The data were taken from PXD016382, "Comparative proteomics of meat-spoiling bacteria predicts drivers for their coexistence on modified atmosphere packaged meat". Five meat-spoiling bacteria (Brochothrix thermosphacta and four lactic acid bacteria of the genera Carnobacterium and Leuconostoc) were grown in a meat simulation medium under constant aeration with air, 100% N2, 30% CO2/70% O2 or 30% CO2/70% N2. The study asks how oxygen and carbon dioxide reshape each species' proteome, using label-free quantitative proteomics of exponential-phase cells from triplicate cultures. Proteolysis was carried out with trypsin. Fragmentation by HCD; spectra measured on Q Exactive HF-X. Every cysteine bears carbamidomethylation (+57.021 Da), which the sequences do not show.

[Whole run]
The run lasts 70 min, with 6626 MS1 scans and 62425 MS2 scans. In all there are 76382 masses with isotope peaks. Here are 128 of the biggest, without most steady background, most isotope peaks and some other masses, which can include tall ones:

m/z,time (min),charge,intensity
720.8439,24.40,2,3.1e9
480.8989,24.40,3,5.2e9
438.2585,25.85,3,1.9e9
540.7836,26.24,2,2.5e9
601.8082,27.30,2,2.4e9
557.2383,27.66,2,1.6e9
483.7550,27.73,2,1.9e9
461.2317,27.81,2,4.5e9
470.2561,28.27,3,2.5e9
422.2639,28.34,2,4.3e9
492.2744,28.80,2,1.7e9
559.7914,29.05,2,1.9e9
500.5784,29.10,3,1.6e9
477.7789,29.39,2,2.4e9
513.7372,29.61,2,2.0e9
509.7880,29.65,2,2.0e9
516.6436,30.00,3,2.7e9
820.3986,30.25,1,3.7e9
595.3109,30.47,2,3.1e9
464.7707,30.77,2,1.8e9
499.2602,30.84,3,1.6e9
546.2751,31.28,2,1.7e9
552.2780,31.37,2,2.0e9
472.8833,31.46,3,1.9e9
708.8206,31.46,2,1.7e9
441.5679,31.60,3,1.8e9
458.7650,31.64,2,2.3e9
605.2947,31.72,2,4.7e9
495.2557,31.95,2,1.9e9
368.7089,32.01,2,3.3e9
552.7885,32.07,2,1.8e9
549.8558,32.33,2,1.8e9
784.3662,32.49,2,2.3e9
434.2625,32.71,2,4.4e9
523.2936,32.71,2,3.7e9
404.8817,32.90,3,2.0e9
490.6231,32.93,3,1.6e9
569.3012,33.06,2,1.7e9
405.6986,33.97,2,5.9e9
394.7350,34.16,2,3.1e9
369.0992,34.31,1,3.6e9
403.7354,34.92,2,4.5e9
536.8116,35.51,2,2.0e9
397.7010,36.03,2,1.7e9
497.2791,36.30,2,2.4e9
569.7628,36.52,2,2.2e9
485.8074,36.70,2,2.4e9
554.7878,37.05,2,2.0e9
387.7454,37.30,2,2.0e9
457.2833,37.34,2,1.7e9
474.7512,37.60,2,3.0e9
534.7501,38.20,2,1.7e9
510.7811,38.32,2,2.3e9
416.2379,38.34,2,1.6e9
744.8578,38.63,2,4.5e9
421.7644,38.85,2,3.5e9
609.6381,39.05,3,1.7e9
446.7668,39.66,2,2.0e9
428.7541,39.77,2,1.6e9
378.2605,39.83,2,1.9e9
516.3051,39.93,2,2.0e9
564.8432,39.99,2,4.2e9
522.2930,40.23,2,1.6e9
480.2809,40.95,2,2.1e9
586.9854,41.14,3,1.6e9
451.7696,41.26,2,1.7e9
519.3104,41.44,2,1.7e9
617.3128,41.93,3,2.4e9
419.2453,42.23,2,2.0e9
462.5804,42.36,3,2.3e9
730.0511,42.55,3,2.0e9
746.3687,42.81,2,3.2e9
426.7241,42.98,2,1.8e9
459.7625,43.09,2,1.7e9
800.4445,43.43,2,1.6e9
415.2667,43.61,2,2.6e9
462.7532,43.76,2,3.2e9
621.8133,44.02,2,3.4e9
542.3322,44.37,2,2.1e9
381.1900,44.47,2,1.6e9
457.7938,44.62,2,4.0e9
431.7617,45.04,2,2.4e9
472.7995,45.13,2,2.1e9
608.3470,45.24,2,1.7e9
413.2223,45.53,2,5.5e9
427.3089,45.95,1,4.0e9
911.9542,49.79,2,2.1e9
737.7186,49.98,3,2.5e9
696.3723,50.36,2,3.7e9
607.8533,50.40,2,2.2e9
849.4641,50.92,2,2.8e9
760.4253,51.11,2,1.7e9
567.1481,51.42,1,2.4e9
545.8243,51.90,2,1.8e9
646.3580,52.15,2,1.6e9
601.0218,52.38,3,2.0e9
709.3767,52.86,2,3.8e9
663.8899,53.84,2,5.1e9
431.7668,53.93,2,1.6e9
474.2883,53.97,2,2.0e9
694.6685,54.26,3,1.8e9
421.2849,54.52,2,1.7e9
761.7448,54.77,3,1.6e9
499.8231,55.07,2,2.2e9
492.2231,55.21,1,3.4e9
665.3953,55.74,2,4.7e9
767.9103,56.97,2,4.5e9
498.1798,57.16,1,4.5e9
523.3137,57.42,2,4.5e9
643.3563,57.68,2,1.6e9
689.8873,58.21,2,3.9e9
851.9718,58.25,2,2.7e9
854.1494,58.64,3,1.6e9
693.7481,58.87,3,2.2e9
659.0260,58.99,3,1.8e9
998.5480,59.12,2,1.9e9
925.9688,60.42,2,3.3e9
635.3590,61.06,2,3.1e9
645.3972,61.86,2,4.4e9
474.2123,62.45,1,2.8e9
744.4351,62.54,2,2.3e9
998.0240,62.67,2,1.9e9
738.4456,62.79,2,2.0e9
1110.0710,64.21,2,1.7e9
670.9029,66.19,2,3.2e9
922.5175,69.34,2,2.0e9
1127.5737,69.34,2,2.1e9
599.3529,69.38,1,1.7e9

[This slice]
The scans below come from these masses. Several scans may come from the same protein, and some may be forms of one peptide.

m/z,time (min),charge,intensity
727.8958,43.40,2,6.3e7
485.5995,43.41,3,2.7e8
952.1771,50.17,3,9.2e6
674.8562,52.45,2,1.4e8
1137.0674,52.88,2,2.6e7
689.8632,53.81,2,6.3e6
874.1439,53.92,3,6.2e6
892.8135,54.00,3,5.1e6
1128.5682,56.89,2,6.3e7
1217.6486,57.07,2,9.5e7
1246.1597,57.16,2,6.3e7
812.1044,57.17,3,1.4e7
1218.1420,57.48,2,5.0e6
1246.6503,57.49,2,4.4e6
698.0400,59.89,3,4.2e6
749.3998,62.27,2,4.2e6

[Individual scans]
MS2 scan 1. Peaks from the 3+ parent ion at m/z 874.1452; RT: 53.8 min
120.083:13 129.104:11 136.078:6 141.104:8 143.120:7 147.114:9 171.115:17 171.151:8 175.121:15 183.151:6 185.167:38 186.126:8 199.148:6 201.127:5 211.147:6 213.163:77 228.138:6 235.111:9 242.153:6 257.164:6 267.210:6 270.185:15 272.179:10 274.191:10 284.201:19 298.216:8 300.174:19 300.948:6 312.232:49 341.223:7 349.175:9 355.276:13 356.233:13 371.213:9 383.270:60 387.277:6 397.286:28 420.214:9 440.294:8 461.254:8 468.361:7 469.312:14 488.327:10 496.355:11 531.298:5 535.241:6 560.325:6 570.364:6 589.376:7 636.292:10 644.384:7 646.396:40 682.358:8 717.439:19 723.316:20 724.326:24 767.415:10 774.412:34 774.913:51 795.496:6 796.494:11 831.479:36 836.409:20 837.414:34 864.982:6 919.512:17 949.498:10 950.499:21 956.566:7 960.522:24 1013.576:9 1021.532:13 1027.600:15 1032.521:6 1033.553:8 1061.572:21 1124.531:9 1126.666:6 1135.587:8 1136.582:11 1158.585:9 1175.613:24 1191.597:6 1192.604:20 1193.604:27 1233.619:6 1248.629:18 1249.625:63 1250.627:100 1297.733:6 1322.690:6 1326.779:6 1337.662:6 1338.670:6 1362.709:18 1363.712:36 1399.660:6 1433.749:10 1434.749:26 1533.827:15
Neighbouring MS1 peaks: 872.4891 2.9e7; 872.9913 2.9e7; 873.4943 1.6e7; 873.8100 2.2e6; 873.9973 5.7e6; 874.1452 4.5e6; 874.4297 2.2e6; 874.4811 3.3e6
First choice: GKAVITSLENLGNFNTENAGTTIVR picked at isotope +1 99%
Protein: Carbamate kinase (arcC, A0AAW9JQ06)
What each peak is:
175.121	y1+
274.191	y2+
387.277	y3+
488.327	y4+
589.376	y5+
646.396	y6+
717.439	y7+
831.479	y8+
960.522	y9+
1061.572	y10+
1175.613	y11+
1322.690	y12+
186.126	b2+
257.164	b3+
356.233	b4+
469.312	b5+
570.364	b6+
1013.576	b10+
1126.666	b11+
1297.733	b13+
1158.585	y11-NH3+
120.083	imm(F)

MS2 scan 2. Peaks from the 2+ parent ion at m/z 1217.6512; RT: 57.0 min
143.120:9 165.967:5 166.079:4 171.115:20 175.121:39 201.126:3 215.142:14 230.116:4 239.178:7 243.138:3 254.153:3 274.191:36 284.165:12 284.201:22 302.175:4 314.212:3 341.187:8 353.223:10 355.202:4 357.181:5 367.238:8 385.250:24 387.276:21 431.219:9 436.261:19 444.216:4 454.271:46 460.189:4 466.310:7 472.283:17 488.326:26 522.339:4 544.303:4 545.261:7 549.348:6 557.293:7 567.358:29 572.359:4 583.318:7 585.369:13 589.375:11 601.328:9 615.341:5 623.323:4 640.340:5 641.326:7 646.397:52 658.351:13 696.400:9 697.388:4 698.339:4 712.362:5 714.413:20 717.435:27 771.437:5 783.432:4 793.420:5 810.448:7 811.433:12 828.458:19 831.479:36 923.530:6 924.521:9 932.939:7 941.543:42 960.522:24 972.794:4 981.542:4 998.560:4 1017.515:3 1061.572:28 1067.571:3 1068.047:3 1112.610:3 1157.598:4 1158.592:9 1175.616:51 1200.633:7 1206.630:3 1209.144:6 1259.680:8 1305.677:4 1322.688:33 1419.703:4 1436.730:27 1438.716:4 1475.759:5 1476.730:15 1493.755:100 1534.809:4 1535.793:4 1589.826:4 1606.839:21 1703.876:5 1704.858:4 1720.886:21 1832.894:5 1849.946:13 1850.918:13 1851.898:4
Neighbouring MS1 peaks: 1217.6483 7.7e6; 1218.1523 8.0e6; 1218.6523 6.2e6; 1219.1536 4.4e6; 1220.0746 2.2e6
First choice: AVITSLENLGNFNTENAGTTIVR 99%
Protein: Carbamate kinase (arcC, A0AAW9JQ06)
What each peak is:
175.121	y1+
274.191	y2+
387.276	y3+
488.326	y4+
589.375	y5+
646.397	y6+
717.435	y7+
831.479	y8+
960.522	y9+
1061.572	y10+
1175.616	y11+
1322.688	y12+
1436.730	y13+
1493.755	y14+
1606.839	y15+
1720.886	y16+
171.115	b2+
284.201	b3+
385.250	b4+
472.283	b5+
585.369	b6+
714.413	b7+
828.458	b8+
941.543	b9+
998.560	b10+
1112.610	b11+
1259.680	b12+
1157.598	y11-H2O+
1158.592	y11-NH3+
1419.703	y13-NH3+
1476.730	y14-NH3+
1589.826	y15-NH3+
1832.894	y17-NH3+
367.238	b4-H2O+
454.271	b5-H2O+
567.358	b6-H2O+
696.400	b7-H2O+
810.448	b8-H2O+
811.433	b8-NH3+
923.530	b9-H2O+
924.521	b9-NH3+
981.542	b10-NH3+
143.120	a2+
1209.144	prec-NH3++
201.126	internal SL
215.142	internal IT
230.116	internal AGT
243.138	internal LE
284.165	internal ITS-H2O
302.175	internal ITS
314.212	internal VIT
357.181	internal LEN
431.219	internal TSLE
444.216	internal SLEN

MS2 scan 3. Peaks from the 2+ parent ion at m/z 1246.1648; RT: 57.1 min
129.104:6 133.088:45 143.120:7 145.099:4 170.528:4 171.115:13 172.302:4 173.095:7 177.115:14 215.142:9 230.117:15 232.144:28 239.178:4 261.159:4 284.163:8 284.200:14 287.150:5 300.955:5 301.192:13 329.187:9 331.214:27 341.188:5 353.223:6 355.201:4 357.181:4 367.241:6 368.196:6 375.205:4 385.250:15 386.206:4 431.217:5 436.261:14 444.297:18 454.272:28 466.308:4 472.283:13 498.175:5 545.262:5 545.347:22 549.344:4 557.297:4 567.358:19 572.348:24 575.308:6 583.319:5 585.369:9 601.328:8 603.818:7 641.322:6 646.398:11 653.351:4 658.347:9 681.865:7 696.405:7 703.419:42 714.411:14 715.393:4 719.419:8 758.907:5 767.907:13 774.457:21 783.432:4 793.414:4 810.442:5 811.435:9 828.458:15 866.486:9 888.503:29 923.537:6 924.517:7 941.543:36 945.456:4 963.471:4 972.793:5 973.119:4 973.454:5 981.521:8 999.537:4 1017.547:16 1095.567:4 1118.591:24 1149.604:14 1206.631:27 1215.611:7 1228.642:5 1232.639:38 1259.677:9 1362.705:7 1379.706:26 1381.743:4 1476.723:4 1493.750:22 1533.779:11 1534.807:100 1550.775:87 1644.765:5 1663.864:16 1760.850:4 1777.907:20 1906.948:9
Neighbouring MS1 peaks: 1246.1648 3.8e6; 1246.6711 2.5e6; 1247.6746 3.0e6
Against scan 2, this peptide measures about 57.03 Da heavier. The peaks in common include that scan's b3+, b4+, b5+, b6+, b7+, b8+, b9+ and b12+. Shifted by that mass: scan 2's y1+ to 232.144 (y2+ here), y2+ to 331.214 (y3+ here), y3+ to 444.297 (y4+ here), y4+ to 545.347 (y5+ here), y5+ to 646.398 (y6+ here).
First choice: AVITSLENLGNFNTENAGTTIVRG 99%
Protein: Carbamate kinase (arcC, A0AAW9JQ06)
What each peak is:
232.144	y2+
331.214	y3+
444.297	y4+
545.347	y5+
646.398	y6+
703.419	y7+
774.457	y8+
888.503	y9+
1017.547	y10+
1118.591	y11+
1232.639	y12+
1379.706	y13+
1493.750	y14+
1550.775	y15+
1663.864	y16+
1777.907	y17+
1906.948	y18+
171.115	b2+
284.200	b3+
385.250	b4+
472.283	b5+
585.369	b6+
714.411	b7+
828.458	b8+
941.543	b9+
1259.677	b12+
999.537	y10-H2O+
1215.611	y12-NH3+
1476.723	y14-NH3+
367.241	b4-H2O+
454.272	b5-H2O+
567.358	b6-H2O+
696.405	b7-H2O+
810.442	b8-H2O+
811.435	b8-NH3+
923.537	b9-H2O+
924.517	b9-NH3+
143.120	a2+
215.142	internal IT
230.117	internal AGT
357.181	internal LEN
431.217	internal TSLE

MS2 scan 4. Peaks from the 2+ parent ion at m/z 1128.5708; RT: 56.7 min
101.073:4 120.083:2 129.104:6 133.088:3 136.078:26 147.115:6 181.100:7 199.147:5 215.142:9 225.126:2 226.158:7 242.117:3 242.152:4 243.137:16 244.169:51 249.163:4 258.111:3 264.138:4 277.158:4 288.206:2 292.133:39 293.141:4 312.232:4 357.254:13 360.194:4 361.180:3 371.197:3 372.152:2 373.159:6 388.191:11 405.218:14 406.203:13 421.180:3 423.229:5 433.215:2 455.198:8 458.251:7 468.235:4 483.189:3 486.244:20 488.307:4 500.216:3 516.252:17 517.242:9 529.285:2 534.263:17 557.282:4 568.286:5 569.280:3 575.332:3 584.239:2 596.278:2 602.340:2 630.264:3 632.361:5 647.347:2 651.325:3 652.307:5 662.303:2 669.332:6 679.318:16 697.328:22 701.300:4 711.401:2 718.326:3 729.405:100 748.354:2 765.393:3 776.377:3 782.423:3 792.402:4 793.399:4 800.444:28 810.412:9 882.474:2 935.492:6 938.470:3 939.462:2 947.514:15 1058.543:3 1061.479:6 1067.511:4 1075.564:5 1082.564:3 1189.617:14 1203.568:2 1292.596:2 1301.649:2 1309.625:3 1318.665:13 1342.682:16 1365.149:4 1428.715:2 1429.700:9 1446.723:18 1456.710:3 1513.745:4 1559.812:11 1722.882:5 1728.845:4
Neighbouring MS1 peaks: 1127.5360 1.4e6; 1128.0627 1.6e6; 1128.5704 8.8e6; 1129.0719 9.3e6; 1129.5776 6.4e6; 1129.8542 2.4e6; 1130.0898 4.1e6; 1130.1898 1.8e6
First choice: ELYQYIQENQFAPGSMLPK 99%
Protein: Carbamate kinase (arcC, A0AAW9JQ06)
What each peak is:
147.115	y1+
244.169	y2+
357.254	y3+
575.332	y5+
729.405	y7+
800.444	y8+
947.514	y9+
1075.564	y10+
1189.617	y11+
1318.665	y12+
1446.723	y13+
1559.812	y14+
1722.882	y15+
243.137	b2+
406.203	b3+
534.263	b4+
697.328	b5+
810.412	b6+
938.470	b7+
1067.511	b8+
1309.625	b10+
129.104	y1-H2O+
226.158	y2-H2O+
711.401	y7-H2O+
1058.543	y10-NH3+
529.285	y10-H2O++
651.325	y12-NH3++
1428.715	y13-H2O+
1429.700	y13-NH3+
225.126	b2-H2O+
388.191	b3-H2O+
516.252	b4-H2O+
679.318	b5-H2O+
792.402	b6-H2O+
1292.596	b10-NH3+
215.142	a2+
669.332	a5+
782.423	a6+
242.117	internal PGS
242.152	internal IQ
249.163	internal LY-CO
258.111	internal QE
264.138	internal YQ-CO
277.158	internal LY
292.133	internal YQ
371.197	internal IQE
373.159	internal PGSM
405.218	internal LYQ
455.198	internal YQY
486.244	internal PGSML
500.216	internal QENQ
568.286	internal LYQY
101.073	imm(Q)
120.083	imm(F)
136.078	imm(Y)

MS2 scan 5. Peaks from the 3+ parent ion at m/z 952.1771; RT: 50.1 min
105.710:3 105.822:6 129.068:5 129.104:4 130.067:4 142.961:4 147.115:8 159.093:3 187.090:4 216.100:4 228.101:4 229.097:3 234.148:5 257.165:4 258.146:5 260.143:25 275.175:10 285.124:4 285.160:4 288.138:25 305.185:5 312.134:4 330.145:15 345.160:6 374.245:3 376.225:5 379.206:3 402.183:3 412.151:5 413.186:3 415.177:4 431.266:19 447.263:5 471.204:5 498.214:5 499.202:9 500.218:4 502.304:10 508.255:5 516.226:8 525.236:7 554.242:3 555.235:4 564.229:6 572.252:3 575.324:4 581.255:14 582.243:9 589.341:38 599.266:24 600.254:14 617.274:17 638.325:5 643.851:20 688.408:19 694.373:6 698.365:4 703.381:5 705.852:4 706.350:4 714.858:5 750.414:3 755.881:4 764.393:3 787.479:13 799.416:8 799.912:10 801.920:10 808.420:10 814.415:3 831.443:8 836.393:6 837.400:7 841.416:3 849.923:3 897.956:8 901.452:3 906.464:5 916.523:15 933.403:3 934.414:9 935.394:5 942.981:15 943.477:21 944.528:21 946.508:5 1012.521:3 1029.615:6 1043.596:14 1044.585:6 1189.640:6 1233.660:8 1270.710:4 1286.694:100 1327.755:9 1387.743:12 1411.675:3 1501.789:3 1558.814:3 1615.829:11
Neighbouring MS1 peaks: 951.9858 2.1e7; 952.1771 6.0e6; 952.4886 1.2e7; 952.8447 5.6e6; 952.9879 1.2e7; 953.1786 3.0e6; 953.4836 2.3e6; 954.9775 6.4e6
First choice: [-17.0265]-QGNELIISHGNGPQVGNLVLQQQAAASK 99%
Protein: Carbamate kinase (arcC, A0AAW9JQ06)
What each peak is:
147.115	y1+
234.148	y2+
305.185	y3+
376.225	y4+
447.263	y5+
575.324	y6+
703.381	y7+
831.443	y8+
944.528	y9+
1043.596	y10+
1270.710	y12+
1327.755	y13+
1286.694	y25++
412.151	b4+
525.236	b5+
638.325	b6+
714.858	b14++
764.393	b15++
849.923	b17++
906.464	b18++
129.104	y1-H2O+
814.415	y8-NH3+
508.255	b10-NH3++
1411.675	b14-NH3+
705.852	b14-H2O++
706.350	b14-NH3++
755.881	b15-NH3++
841.416	b17-NH3++
897.956	b18-NH3++
946.508	prec-NH3+++
229.097	internal GNG
285.160	internal QVG
Probably co-isolated: TWGGNTPCLEVVSAGVQK [z=2] - y2+ 275.175, b2+ 288.138, b3+ 345.160, y3+ 374.245, b4+ 402.183, y4+ 431.266, y5+ 502.304, b5+ 516.226, y6+ 589.341, b6+ 617.274, y7+ 688.408, y8+ 787.479, y9+ 916.523, y11+ 1189.640, y13+ 1387.743, y14+ 1501.789, y15+ 1558.814, y16+ 1615.829

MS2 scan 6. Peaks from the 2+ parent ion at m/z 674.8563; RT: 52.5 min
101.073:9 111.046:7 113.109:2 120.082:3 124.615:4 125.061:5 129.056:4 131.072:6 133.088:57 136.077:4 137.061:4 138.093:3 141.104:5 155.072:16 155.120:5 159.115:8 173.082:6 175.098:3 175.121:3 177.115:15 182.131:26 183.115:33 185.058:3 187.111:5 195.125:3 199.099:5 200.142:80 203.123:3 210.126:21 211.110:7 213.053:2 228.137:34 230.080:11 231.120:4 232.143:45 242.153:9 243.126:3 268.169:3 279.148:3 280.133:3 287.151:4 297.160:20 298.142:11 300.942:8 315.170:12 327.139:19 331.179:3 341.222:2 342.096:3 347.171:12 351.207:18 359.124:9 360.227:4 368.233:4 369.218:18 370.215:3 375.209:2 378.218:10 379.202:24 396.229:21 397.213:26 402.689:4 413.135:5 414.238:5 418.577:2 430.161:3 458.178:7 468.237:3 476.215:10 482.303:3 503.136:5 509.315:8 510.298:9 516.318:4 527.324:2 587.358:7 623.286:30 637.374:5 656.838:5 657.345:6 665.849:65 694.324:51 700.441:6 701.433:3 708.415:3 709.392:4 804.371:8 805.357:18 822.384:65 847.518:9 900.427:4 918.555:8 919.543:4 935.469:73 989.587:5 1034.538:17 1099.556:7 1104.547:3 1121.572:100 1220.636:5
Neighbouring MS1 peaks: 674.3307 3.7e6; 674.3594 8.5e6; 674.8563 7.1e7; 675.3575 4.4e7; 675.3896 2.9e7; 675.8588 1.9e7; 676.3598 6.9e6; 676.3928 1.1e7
First choice: QVSVIQAFEDGR 99%
Protein: PTS glucitol/sorbitol transporter subunit IIA (RAK27_01410, A0AAW9K1V9)
What each peak is:
175.121	y1+
232.143	y2+
347.171	y3+
476.215	y4+
623.286	y5+
694.324	y6+
822.384	y7+
935.469	y8+
468.237	y8++
1034.538	y9+
1121.572	y10+
1220.636	y11+
228.137	b2+
315.170	b3+
414.238	b4+
527.324	b5+
804.371	y7-H2O+
805.357	y7-NH3+
402.689	y7-H2O++
1104.547	y10-NH3+
210.126	b2-H2O+
211.110	b2-NH3+
297.160	b3-H2O+
298.142	b3-NH3+
396.229	b4-H2O+
397.213	b4-NH3+
509.315	b5-H2O+
510.298	b5-NH3+
637.374	b6-H2O+
708.415	b7-H2O+
709.392	b7-NH3+
1099.556	b10-H2O+
101.073	a1+
200.142	a2+
665.849	prec-H2O++
159.115	internal VS-CO
187.111	internal VS
242.153	internal IQ
341.222	internal VIQ
120.082	imm(F)
Probably co-isolated: DNEAAFLAGVAAAK [z=2] - b2+ 230.080, b3+ 359.124, y4+ 360.227, b4+ 430.161, y6+ 516.318, y7+ 587.358, y8+ 700.441, y9+ 847.518, y10+ 918.555, y11+ 989.587

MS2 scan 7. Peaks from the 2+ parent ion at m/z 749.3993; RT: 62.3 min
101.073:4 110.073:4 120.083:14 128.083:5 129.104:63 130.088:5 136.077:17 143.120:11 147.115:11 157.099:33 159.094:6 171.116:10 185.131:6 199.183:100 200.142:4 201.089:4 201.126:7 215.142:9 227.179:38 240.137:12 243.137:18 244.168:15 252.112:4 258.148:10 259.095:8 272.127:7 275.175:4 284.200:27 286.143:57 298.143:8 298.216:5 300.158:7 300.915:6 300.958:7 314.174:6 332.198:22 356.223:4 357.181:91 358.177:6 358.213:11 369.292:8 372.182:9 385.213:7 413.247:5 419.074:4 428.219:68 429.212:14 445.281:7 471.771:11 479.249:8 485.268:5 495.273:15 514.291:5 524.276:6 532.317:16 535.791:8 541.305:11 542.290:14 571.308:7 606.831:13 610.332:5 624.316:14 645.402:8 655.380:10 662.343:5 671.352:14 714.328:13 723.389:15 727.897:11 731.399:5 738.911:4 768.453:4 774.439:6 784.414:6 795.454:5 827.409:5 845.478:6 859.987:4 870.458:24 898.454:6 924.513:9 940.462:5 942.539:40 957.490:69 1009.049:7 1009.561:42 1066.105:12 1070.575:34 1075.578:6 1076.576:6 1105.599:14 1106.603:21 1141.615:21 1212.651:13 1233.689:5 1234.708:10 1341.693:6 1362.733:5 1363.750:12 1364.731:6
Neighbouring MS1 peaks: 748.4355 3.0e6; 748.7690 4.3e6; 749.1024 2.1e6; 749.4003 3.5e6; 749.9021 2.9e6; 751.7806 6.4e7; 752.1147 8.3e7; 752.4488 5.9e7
First choice: [+43.0058]-IEAAISFVEHNPK 85%
Protein: Carbamate kinase (arcC, A0AAW9JQ06)
What each peak is:
147.115	y1+
244.168	y2+
358.213	y3+
495.273	y4+
624.316	y5+
723.389	y6+
870.458	y7+
957.490	y8+
479.249	y8++
1070.575	y9+
535.791	y9++
1141.615	y10+
571.308	y10++
1212.651	y11+
606.831	y11++
1341.693	y12+
671.352	y12++
157.099	b1+
286.143	b2+
357.181	b3+
428.219	b4+
541.305	b5+
130.088	y1-NH3+
940.462	y8-NH3+
662.343	y12-H2O++
610.332	b6-H2O+
129.104	a1+
258.148	a2+
185.131	internal AI
201.089	internal EA
201.126	internal IS
252.112	internal HN
272.127	internal EAA
385.213	internal EAAI
110.073	imm(H)
120.083	imm(F)

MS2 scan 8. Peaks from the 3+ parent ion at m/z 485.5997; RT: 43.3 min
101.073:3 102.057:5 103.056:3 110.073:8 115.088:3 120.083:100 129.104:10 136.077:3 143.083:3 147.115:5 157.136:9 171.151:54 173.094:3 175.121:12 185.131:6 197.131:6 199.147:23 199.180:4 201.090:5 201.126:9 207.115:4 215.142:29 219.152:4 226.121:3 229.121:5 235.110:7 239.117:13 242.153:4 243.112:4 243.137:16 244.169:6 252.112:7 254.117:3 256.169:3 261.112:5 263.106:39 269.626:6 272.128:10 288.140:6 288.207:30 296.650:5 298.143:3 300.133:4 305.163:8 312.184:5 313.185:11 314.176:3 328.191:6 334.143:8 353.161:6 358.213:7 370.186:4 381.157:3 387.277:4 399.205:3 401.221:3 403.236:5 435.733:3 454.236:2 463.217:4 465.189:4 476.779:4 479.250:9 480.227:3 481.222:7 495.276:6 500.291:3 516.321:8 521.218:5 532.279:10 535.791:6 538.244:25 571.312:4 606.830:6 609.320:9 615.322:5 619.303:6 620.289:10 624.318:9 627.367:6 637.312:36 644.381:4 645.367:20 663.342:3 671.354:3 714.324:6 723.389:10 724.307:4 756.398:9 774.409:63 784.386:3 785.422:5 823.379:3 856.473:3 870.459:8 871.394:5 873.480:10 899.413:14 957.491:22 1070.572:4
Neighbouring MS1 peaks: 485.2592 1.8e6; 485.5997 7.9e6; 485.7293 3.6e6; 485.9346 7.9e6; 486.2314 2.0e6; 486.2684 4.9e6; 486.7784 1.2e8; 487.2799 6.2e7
Relative to scan 7, this peptide measures about 43.01 Da lighter. The peaks in common include scan 7's y7+, y8+, y8++, y9+, y9++, y10++, y11++ and y12++. Shifted by that mass: scan 7's b2+ to 243.137, b3+ to 314.176.
First choice: IEAAISFVEHNPK 99%
Protein: Carbamate kinase (arcC, A0AAW9JQ06)
What each peak is:
147.115	y1+
244.169	y2+
358.213	y3+
495.276	y4+
624.318	y5+
723.389	y6+
870.459	y7+
435.733	y7++
957.491	y8+
479.250	y8++
1070.572	y9+
535.791	y9++
571.312	y10++
606.830	y11++
671.354	y12++
243.137	b2+
314.176	b3+
129.104	y1-H2O+
215.142	a2+
254.117	internal EAA-H2O
256.169	internal AAI
272.128	internal EAA
381.157	internal EHN
480.227	internal VEHN
102.057	imm(E)
110.073	imm(H)
120.083	imm(F)

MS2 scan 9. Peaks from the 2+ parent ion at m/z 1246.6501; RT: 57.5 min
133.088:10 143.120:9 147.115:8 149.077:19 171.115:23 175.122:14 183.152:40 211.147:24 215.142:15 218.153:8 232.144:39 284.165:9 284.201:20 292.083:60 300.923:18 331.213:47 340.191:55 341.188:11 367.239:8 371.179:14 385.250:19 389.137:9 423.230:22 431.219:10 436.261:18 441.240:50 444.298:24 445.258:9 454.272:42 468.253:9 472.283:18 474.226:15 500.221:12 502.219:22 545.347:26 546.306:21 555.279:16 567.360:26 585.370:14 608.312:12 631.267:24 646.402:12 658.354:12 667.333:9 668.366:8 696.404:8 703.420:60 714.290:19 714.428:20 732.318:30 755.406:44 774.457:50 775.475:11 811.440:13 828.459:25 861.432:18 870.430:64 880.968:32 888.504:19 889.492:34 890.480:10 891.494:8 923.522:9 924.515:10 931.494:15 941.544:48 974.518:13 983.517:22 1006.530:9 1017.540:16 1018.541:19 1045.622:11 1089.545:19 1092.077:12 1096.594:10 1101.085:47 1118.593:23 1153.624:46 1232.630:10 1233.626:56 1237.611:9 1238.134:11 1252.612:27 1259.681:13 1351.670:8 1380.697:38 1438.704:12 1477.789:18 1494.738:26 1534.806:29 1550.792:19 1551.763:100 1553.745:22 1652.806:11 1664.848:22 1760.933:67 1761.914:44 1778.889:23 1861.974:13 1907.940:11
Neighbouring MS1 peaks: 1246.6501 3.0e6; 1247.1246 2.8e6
Compared with scan 3, the neutral mass is about 0.97 Da heavier. Recurring here: scan 3's y4+, y5+, y6+, y7+, y8+, y9+, y10+ and y11+. Shifted by that mass: that scan's y12+ to 1233.626, y13+ to 1380.697, y14+ to 1494.738, y15+ to 1551.763, y16+ to 1664.848.
First choice: AVITSLENLGNFN[+0.9840]TENAGTTIVRG 95%
Protein: Carbamate kinase (arcC, A0AAW9JQ06)
What each peak is:
232.144	y2+
331.213	y3+
444.298	y4+
545.347	y5+
646.402	y6+
703.420	y7+
774.457	y8+
888.504	y9+
1017.540	y10+
1118.593	y11+
1233.626	y12+
1380.697	y13+
1494.738	y14+
1551.763	y15+
1664.848	y16+
1778.889	y17+
1907.940	y18+
171.115	b2+
284.201	b3+
385.250	b4+
472.283	b5+
585.370	b6+
828.459	b8+
941.544	b9+
1259.681	b12+
608.312	y12-H2O++
367.239	b4-H2O+
454.272	b5-H2O+
567.360	b6-H2O+
696.404	b7-H2O+
924.515	b9-NH3+
143.120	a2+
1238.134	prec-NH3++
431.219	internal TSLE
1018.541	y10+ M+1

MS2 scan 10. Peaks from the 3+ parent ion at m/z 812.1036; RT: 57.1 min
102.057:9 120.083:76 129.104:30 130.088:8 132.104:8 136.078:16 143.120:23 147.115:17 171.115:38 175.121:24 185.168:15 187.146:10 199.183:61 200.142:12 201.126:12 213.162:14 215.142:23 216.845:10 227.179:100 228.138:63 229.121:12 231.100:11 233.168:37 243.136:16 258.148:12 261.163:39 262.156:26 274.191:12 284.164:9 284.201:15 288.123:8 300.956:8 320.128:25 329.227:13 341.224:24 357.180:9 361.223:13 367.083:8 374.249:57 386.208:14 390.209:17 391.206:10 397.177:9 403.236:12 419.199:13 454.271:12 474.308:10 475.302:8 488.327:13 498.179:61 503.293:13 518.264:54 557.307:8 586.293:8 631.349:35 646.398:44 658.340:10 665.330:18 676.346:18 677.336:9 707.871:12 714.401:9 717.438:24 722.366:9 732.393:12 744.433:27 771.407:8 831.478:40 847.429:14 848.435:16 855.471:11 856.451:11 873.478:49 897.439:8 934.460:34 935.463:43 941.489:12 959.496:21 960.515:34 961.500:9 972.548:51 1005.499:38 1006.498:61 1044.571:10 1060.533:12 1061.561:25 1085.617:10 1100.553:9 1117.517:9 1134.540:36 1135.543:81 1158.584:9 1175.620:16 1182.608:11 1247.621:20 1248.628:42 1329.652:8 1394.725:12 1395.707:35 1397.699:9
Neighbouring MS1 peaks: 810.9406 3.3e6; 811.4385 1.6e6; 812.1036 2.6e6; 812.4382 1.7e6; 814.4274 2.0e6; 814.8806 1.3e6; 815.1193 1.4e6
The same neutral mass as scan 2, at another charge and at about the same time. Shared peaks include that scan's y2+, y4+, y6+, y7+, y8+, y9+, y10+ and y11+.
First choice: AVITSLENLGNFNTENAGTTIVR 99%
Protein: Carbamate kinase (arcC, A0AAW9JQ06)
What each peak is:
175.121	y1+
274.191	y2+
488.327	y4+
646.398	y6+
717.438	y7+
831.478	y8+
960.515	y9+
1061.561	y10+
1175.620	y11+
171.115	b2+
284.201	b3+
1158.584	y11-NH3+
454.271	b5-H2O+
143.120	a2+
102.057	imm(E)
120.083	imm(F)
Probably co-isolated: ILFLEASDEELVSR [z=2] - b2+ 227.179, y2+ 262.156, y3+ 361.223, b3+ 374.249, y4+ 474.308, y7+ 847.429, y8+ 934.460, y9+ 1005.499, y10+ 1134.540, y11+ 1247.621

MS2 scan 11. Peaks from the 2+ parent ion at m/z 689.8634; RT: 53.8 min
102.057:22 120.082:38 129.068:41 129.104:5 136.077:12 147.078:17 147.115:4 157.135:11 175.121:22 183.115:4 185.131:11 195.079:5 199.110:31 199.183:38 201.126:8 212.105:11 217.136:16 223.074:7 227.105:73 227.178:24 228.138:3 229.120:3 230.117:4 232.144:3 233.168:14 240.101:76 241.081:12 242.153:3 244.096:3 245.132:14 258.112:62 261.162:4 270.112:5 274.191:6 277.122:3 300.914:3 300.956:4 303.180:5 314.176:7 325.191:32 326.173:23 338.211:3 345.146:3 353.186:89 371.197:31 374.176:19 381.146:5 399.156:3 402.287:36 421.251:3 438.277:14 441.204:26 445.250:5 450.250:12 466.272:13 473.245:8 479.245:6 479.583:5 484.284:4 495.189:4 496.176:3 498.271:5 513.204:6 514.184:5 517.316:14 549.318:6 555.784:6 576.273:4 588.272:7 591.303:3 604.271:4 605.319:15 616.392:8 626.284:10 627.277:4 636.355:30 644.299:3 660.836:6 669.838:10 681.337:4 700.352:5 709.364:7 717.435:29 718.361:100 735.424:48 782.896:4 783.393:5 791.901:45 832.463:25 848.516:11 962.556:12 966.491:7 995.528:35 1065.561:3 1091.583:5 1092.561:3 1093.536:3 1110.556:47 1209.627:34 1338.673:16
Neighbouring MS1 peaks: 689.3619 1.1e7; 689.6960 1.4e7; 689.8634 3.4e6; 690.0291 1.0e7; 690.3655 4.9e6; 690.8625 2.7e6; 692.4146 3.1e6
First choice: EGTENIVSVFAGR 99%
Protein: Transaldolase (RAK27_03140, A0AAW9JPX3)
What each peak is:
175.121	y1+
232.144	y2+
303.180	y3+
450.250	y4+
549.318	y5+
636.355	y6+
735.424	y7+
848.516	y8+
962.556	y9+
1091.583	y10+
644.299	b6+
270.112	b3-H2O+
399.156	b4-H2O+
513.204	b5-H2O+
514.184	b5-NH3+
626.284	b6-H2O+
627.277	b6-NH3+
102.057	a1+
681.337	prec-NH3++
120.082	imm(F)
Probably co-isolated: EQLIFPEVDYDTVDKVR [z=3] - b2+ 258.112, y2+ 274.191, b3+ 371.197, y3+ 402.287, b4+ 484.284, y4+ 517.316, y6+ 717.435, y7+ 832.463, y8+ 995.528, y9+ 1110.556, y10+ 1209.627, y11+ 1338.673

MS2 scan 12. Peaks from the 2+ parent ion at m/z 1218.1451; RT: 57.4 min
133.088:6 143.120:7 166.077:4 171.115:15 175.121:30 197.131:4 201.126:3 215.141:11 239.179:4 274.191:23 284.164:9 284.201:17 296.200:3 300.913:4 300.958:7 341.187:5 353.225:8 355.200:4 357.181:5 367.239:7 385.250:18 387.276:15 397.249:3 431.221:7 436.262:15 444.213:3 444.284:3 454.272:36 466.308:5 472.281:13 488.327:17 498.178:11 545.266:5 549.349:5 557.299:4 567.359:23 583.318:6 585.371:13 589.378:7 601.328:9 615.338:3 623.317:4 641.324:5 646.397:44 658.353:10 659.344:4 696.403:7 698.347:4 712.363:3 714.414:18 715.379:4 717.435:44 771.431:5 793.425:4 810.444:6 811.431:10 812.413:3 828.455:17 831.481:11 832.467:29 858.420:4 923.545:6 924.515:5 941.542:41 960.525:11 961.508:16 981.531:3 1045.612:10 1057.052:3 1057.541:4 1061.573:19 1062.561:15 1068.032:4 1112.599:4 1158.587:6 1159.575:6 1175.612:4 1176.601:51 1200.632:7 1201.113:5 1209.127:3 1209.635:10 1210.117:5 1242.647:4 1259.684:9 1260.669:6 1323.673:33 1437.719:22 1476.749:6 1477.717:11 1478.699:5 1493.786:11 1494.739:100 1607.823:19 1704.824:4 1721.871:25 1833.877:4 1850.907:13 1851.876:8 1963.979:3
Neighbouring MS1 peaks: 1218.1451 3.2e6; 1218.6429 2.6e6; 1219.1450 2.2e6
Against scan 10, the neutral mass is about 0.99 Da heavier. Shared peaks include scan 10's b2+, b3+, y1+, y2+, y4+, y6+ and y7+. Moved by the same mass: scan 10's y8+ to 832.467, y9+ to 961.508, y10+ to 1062.561, y11+ to 1176.601.
First choice: AVITSLENLGNFNTEN[+0.9840]AGTTIVR 90% or AVITSLENLGNFN[+0.9840]TENAGTTIVR 5%
Protein: Carbamate kinase (arcC, A0AAW9JQ06)
What each peak is under the best match:
175.121	y1+
274.191	y2+
387.276	y3+
488.327	y4+
589.378	y5+
646.397	y6+
717.435	y7+
832.467	y8+
961.508	y9+
1062.561	y10+
1176.601	y11+
1323.673	y12+
1437.719	y13+
1494.739	y14+
1607.823	y15+
1721.871	y16+
1850.907	y17+
171.115	b2+
284.201	b3+
385.250	b4+
472.281	b5+
585.371	b6+
714.414	b7+
828.455	b8+
941.542	b9+
1112.599	b11+
1259.684	b12+
1158.587	y11-H2O+
1159.575	y11-NH3+
1477.717	y14-NH3+
1833.877	y17-NH3+
1068.032	y20-NH3++
367.239	b4-H2O+
454.272	b5-H2O+
567.359	b6-H2O+
696.403	b7-H2O+
810.444	b8-H2O+
811.431	b8-NH3+
924.515	b9-NH3+
981.531	b10-NH3+
1242.647	b12-NH3+
143.120	a2+
444.284	a5+
1209.127	prec-H2O++
1209.635	prec-NH3++
197.131	internal IT-H2O
201.126	internal SL
215.141	internal IT
357.181	internal LEN
431.221	internal TSLE
444.213	internal SLEN

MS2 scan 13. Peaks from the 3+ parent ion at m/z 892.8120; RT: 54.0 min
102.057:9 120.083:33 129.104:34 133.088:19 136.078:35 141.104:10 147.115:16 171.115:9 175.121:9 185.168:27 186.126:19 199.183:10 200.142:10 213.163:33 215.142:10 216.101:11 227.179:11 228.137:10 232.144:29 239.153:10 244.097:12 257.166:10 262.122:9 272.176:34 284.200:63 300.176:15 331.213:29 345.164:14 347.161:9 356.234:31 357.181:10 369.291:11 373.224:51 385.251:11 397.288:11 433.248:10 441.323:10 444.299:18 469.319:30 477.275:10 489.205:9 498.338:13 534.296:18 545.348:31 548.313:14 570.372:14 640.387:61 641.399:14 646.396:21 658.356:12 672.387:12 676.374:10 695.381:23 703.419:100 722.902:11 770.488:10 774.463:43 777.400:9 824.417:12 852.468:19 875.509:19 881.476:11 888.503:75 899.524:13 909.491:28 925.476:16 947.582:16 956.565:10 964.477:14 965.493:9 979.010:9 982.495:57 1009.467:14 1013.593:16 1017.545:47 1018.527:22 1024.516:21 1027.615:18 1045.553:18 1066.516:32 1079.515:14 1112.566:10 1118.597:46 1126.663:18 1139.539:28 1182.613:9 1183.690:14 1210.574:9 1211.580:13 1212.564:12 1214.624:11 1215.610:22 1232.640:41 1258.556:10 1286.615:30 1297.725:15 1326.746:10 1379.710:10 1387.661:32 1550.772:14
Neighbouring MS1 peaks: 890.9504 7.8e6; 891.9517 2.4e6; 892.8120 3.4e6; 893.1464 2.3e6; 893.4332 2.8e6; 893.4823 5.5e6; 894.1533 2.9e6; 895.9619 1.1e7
Compared with scan 3, this peptide measures about 185.10 Da heavier. The peaks in common include scan 3's y7+, y8+, y9+, y10+, y11+, y12+, y13+ and y15+. Moved by the same mass: scan 3's b7+ to 899.524 (b9+ here), b9+ to 1126.663 (b11+ here).
First choice: GKAVITSLENLGNFNTENAGTTIVRG 99%
Protein: Carbamate kinase (arcC, A0AAW9JQ06)
What each peak is:
232.144	y2+
331.213	y3+
444.299	y4+
545.348	y5+
646.396	y6+
703.419	y7+
774.463	y8+
888.503	y9+
1017.545	y10+
1118.597	y11+
1232.640	y12+
1379.710	y13+
1550.772	y15+
186.126	b2+
257.166	b3+
356.234	b4+
469.319	b5+
570.372	b6+
770.488	b8+
899.524	b9+
1126.663	b11+
1183.690	b12+
1297.725	b13+
722.902	b14++
1214.624	y12-H2O+
1215.610	y12-NH3+
239.153	b3-H2O+
441.323	a5+
357.181	internal LEN
385.251	internal AVIT
102.057	imm(E)
120.083	imm(F)
Probably co-isolated: VIALTFDDGPDPAVTPR [z=2] - y1+ 175.121, b2+ 213.163, y2+ 272.176, b3+ 284.200, y3+ 373.224, b4+ 397.288, b5+ 498.338, y6+ 640.387, y8+ 852.468, y9+ 909.491, y10+ 1024.516, y12+ 1286.615, y13+ 1387.661

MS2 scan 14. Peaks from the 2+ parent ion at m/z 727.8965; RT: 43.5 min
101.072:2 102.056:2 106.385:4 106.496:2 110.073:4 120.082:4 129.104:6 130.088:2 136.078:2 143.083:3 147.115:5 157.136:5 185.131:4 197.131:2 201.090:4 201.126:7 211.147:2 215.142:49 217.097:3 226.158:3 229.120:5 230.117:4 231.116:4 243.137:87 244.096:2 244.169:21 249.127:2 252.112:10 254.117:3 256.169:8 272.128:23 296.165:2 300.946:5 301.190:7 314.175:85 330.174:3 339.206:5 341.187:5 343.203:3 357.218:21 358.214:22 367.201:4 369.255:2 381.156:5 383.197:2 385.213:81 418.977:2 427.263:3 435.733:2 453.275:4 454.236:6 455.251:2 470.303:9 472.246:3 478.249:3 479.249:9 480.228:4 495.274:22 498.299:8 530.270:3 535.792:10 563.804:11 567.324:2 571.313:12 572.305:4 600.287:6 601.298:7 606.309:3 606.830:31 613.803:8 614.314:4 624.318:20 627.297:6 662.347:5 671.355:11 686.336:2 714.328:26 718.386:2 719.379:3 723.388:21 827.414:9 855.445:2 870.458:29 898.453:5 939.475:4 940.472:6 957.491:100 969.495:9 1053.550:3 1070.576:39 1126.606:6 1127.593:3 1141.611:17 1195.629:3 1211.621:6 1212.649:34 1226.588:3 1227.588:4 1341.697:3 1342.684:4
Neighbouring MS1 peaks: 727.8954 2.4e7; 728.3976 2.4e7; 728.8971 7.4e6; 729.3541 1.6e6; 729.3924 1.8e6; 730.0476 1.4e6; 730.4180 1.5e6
Same neutral mass as scan 8, in a different charge state and at about the same time. Shared peaks include scan 8's y7++, y8+, y8++, y9+, y9++, y10++, y11++ and y12++.
First choice: IEAAISFVEHNPK 99%
Protein: Carbamate kinase (arcC, A0AAW9JQ06)
What each peak is:
147.115	y1+
244.169	y2+
358.214	y3+
495.274	y4+
624.318	y5+
723.388	y6+
870.458	y7+
435.733	y7++
957.491	y8+
479.249	y8++
1070.576	y9+
535.792	y9++
1141.611	y10+
571.313	y10++
1212.649	y11+
606.830	y11++
1341.697	y12+
671.355	y12++
243.137	b2+
314.175	b3+
385.213	b4+
498.299	b5+
1211.621	b11+
606.309	b11++
129.104	y1-H2O+
130.088	y1-NH3+
226.158	y2-H2O+
341.187	y3-NH3+
478.249	y4-NH3+
939.475	y8-H2O+
940.472	y8-NH3+
1053.550	y9-NH3+
1195.629	y11-NH3+
662.347	y12-H2O++
296.165	b3-H2O+
367.201	b4-H2O+
567.324	b6-H2O+
215.142	a2+
357.218	a4+
470.303	a5+
719.379	prec-NH3++
143.083	internal AA
157.136	internal AI-CO
185.131	internal AI
201.090	internal EA
201.126	internal IS
229.120	internal VE
252.112	internal HN
254.117	internal EAA-H2O
256.169	internal AAI
272.128	internal EAA
343.203	internal AAIS
381.156	internal EHN
480.228	internal VEHN
102.056	imm(E)
110.073	imm(H)
120.082	imm(F)

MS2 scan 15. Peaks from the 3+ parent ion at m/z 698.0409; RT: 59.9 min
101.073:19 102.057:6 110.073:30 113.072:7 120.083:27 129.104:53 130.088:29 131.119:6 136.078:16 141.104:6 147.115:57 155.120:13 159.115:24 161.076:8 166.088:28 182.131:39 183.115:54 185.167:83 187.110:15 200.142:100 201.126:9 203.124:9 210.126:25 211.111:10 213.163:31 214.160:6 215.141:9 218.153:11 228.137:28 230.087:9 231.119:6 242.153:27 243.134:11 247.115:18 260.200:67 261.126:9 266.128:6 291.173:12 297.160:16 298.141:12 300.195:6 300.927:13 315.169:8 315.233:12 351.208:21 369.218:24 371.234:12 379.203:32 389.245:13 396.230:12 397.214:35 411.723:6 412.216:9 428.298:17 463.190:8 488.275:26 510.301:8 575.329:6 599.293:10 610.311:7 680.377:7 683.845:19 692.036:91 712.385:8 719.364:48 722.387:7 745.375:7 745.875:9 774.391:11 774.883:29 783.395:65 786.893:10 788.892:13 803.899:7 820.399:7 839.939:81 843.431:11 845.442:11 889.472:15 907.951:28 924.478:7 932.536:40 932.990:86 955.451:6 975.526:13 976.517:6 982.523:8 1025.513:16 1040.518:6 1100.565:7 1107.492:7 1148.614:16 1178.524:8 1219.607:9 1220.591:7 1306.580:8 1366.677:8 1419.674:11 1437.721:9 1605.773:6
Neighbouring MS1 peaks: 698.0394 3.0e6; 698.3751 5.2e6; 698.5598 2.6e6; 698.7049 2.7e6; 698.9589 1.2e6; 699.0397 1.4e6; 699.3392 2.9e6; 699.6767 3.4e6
Relative to scan 6, the neutral mass is about 743.40 Da heavier. The peaks in common include that scan's b2+ and b3+. Shifted by that mass, divided by the ion's charge: that scan's y4+ to 1219.607 (y10+ here), y5+ to 1366.677 (y11+ here), y6+ to 1437.721 (y12+ here), y8++ to 839.939 (y14++ here).
First choice: QVSVIQAFEDGREMIELK 99%
Protein: PTS glucitol/sorbitol transporter subunit IIA (RAK27_01410, A0AAW9K1V9)
What each peak is:
147.115	y1+
260.200	y2+
389.245	y3+
488.275	y8++
1219.607	y10+
610.311	y10++
1366.677	y11+
683.845	y11++
1437.721	y12+
719.364	y12++
783.395	y13++
839.939	y14++
889.472	y15++
932.990	y16++
982.523	y17++
228.137	b2+
315.169	b3+
129.104	y1-H2O+
130.088	y1-NH3+
371.234	y3-H2O+
774.391	y13-H2O++
774.883	y13-NH3++
924.478	y16-NH3++
210.126	b2-H2O+
211.111	b2-NH3+
297.160	b3-H2O+
298.141	b3-NH3+
396.230	b4-H2O+
397.214	b4-NH3+
510.301	b5-NH3+
786.893	b14-H2O++
843.431	b15-H2O++
907.951	b16-H2O++
101.073	a1+
200.142	a2+
692.036	prec-H2O+++
159.115	internal VS-CO
185.167	internal VI-CO
187.110	internal VS
213.163	internal VI
214.160	internal IQ-CO
242.153	internal IQ
300.195	internal SVI
463.190	internal AFED
102.057	imm(E)
120.083	imm(F)

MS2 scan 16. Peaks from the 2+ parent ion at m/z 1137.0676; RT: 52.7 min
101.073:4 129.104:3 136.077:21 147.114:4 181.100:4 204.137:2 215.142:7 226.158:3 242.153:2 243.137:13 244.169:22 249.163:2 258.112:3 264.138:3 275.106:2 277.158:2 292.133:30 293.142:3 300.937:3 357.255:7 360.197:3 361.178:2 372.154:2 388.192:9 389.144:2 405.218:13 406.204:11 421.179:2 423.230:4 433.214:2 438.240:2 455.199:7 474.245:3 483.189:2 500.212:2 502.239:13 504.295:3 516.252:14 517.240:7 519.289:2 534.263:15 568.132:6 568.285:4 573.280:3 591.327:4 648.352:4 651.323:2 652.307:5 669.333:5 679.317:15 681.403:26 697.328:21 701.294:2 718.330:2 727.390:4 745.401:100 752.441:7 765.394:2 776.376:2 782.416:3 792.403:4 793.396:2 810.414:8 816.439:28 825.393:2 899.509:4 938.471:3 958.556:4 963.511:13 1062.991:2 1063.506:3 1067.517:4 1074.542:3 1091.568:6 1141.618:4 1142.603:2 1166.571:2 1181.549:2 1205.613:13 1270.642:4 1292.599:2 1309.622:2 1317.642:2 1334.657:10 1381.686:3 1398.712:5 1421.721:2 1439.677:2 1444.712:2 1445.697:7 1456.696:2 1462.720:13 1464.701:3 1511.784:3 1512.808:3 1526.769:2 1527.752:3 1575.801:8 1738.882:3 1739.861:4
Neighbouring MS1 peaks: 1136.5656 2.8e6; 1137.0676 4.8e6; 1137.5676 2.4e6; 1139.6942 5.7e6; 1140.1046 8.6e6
First choice: ELYQYIQENQFAPGSM[+15.9949]LPK picked at isotope +1 99%
Protein: Carbamate kinase (arcC, A0AAW9JQ06)
What each peak is:
147.114	y1+
244.169	y2+
357.255	y3+
504.295	y4+
591.327	y5+
648.352	y6+
745.401	y7+
816.439	y8+
963.511	y9+
1091.568	y10+
1205.613	y11+
1334.657	y12+
1462.720	y13+
1575.801	y14+
1738.882	y15+
243.137	b2+
406.204	b3+
534.263	b4+
697.328	b5+
810.414	b6+
938.471	b7+
1067.517	b8+
1309.622	b10+
1456.696	b11+
129.104	y1-H2O+
226.158	y2-H2O+
681.403	y7-CH4SO+
727.390	y7-H2O+
752.441	y8-CH4SO+
899.509	y9-CH4SO+
1074.542	y10-NH3+
1141.618	y11-CH4SO+
1317.642	y12-NH3+
1398.712	y13-CH4SO+
1444.712	y13-H2O+
1445.697	y13-NH3+
388.192	b3-H2O+
516.252	b4-H2O+
517.240	b4-NH3+
679.317	b5-H2O+
792.403	b6-H2O+
1292.599	b10-NH3+
1439.677	b11-NH3+
215.142	a2+
669.333	a5+
782.416	a6+
242.153	internal IQ
249.163	internal LY-CO
258.112	internal QE
264.138	internal YQ-CO
277.158	internal LY
292.133	internal YQ
372.154	internal QEN
405.218	internal LYQ
455.199	internal YQY
502.239	internal PGSM[+15.9949]L
568.285	internal LYQY
101.073	imm(Q)
136.077	imm(Y)

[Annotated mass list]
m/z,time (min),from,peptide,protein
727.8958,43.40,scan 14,IEAAISFVEHNPK,arcC
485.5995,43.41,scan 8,IEAAISFVEHNPK,arcC
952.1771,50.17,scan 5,[-17.0265]-QGNELIISHGNGPQVGNLVLQQQAAASK,arcC
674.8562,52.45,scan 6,QVSVIQAFEDGR,PTS glucitol/sorbitol transporter subunit IIA (A0AAW9K1V9)
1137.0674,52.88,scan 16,ELYQYIQENQFAPGSM[+15.9949]LPK picked at isotope +1,arcC
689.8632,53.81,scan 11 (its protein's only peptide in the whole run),EGTENIVSVFAGR,Transaldolase (A0AAW9JPX3) (rests on one peptide)
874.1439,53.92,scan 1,GKAVITSLENLGNFNTENAGTTIVR picked at isotope +1,arcC
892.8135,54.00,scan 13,GKAVITSLENLGNFNTENAGTTIVRG,arcC
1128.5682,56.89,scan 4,ELYQYIQENQFAPGSMLPK,arcC
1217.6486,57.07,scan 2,AVITSLENLGNFNTENAGTTIVR,arcC
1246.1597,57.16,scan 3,AVITSLENLGNFNTENAGTTIVRG,arcC
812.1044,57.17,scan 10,AVITSLENLGNFNTENAGTTIVR,arcC
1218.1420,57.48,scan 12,AVITSLENLGNFNTEN[+0.9840]AGTTIVR (site uncertain),arcC
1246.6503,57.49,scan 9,AVITSLENLGNFN[+0.9840]TENAGTTIVRG,arcC
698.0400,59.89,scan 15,QVSVIQAFEDGREMIELK,PTS glucitol/sorbitol transporter subunit IIA (A0AAW9K1V9)
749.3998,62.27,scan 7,[+43.0058]-IEAAISFVEHNPK,arcC

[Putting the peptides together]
- Scans 1, 2, 3, 4, 5, 7, 8, 9, 10, 12, 13, 14 and 16: 7 peptides of Carbamate kinase (arcC, A0AAW9JQ06). These scans cover residues 42-69 and 257-314 of its 314 residues.
- Scans 6 and 15: 2 peptides of PTS glucitol/sorbitol transporter subunit IIA (RAK27_01410, A0AAW9K1V9). These scans cover residues 34-51 of its 119 residues.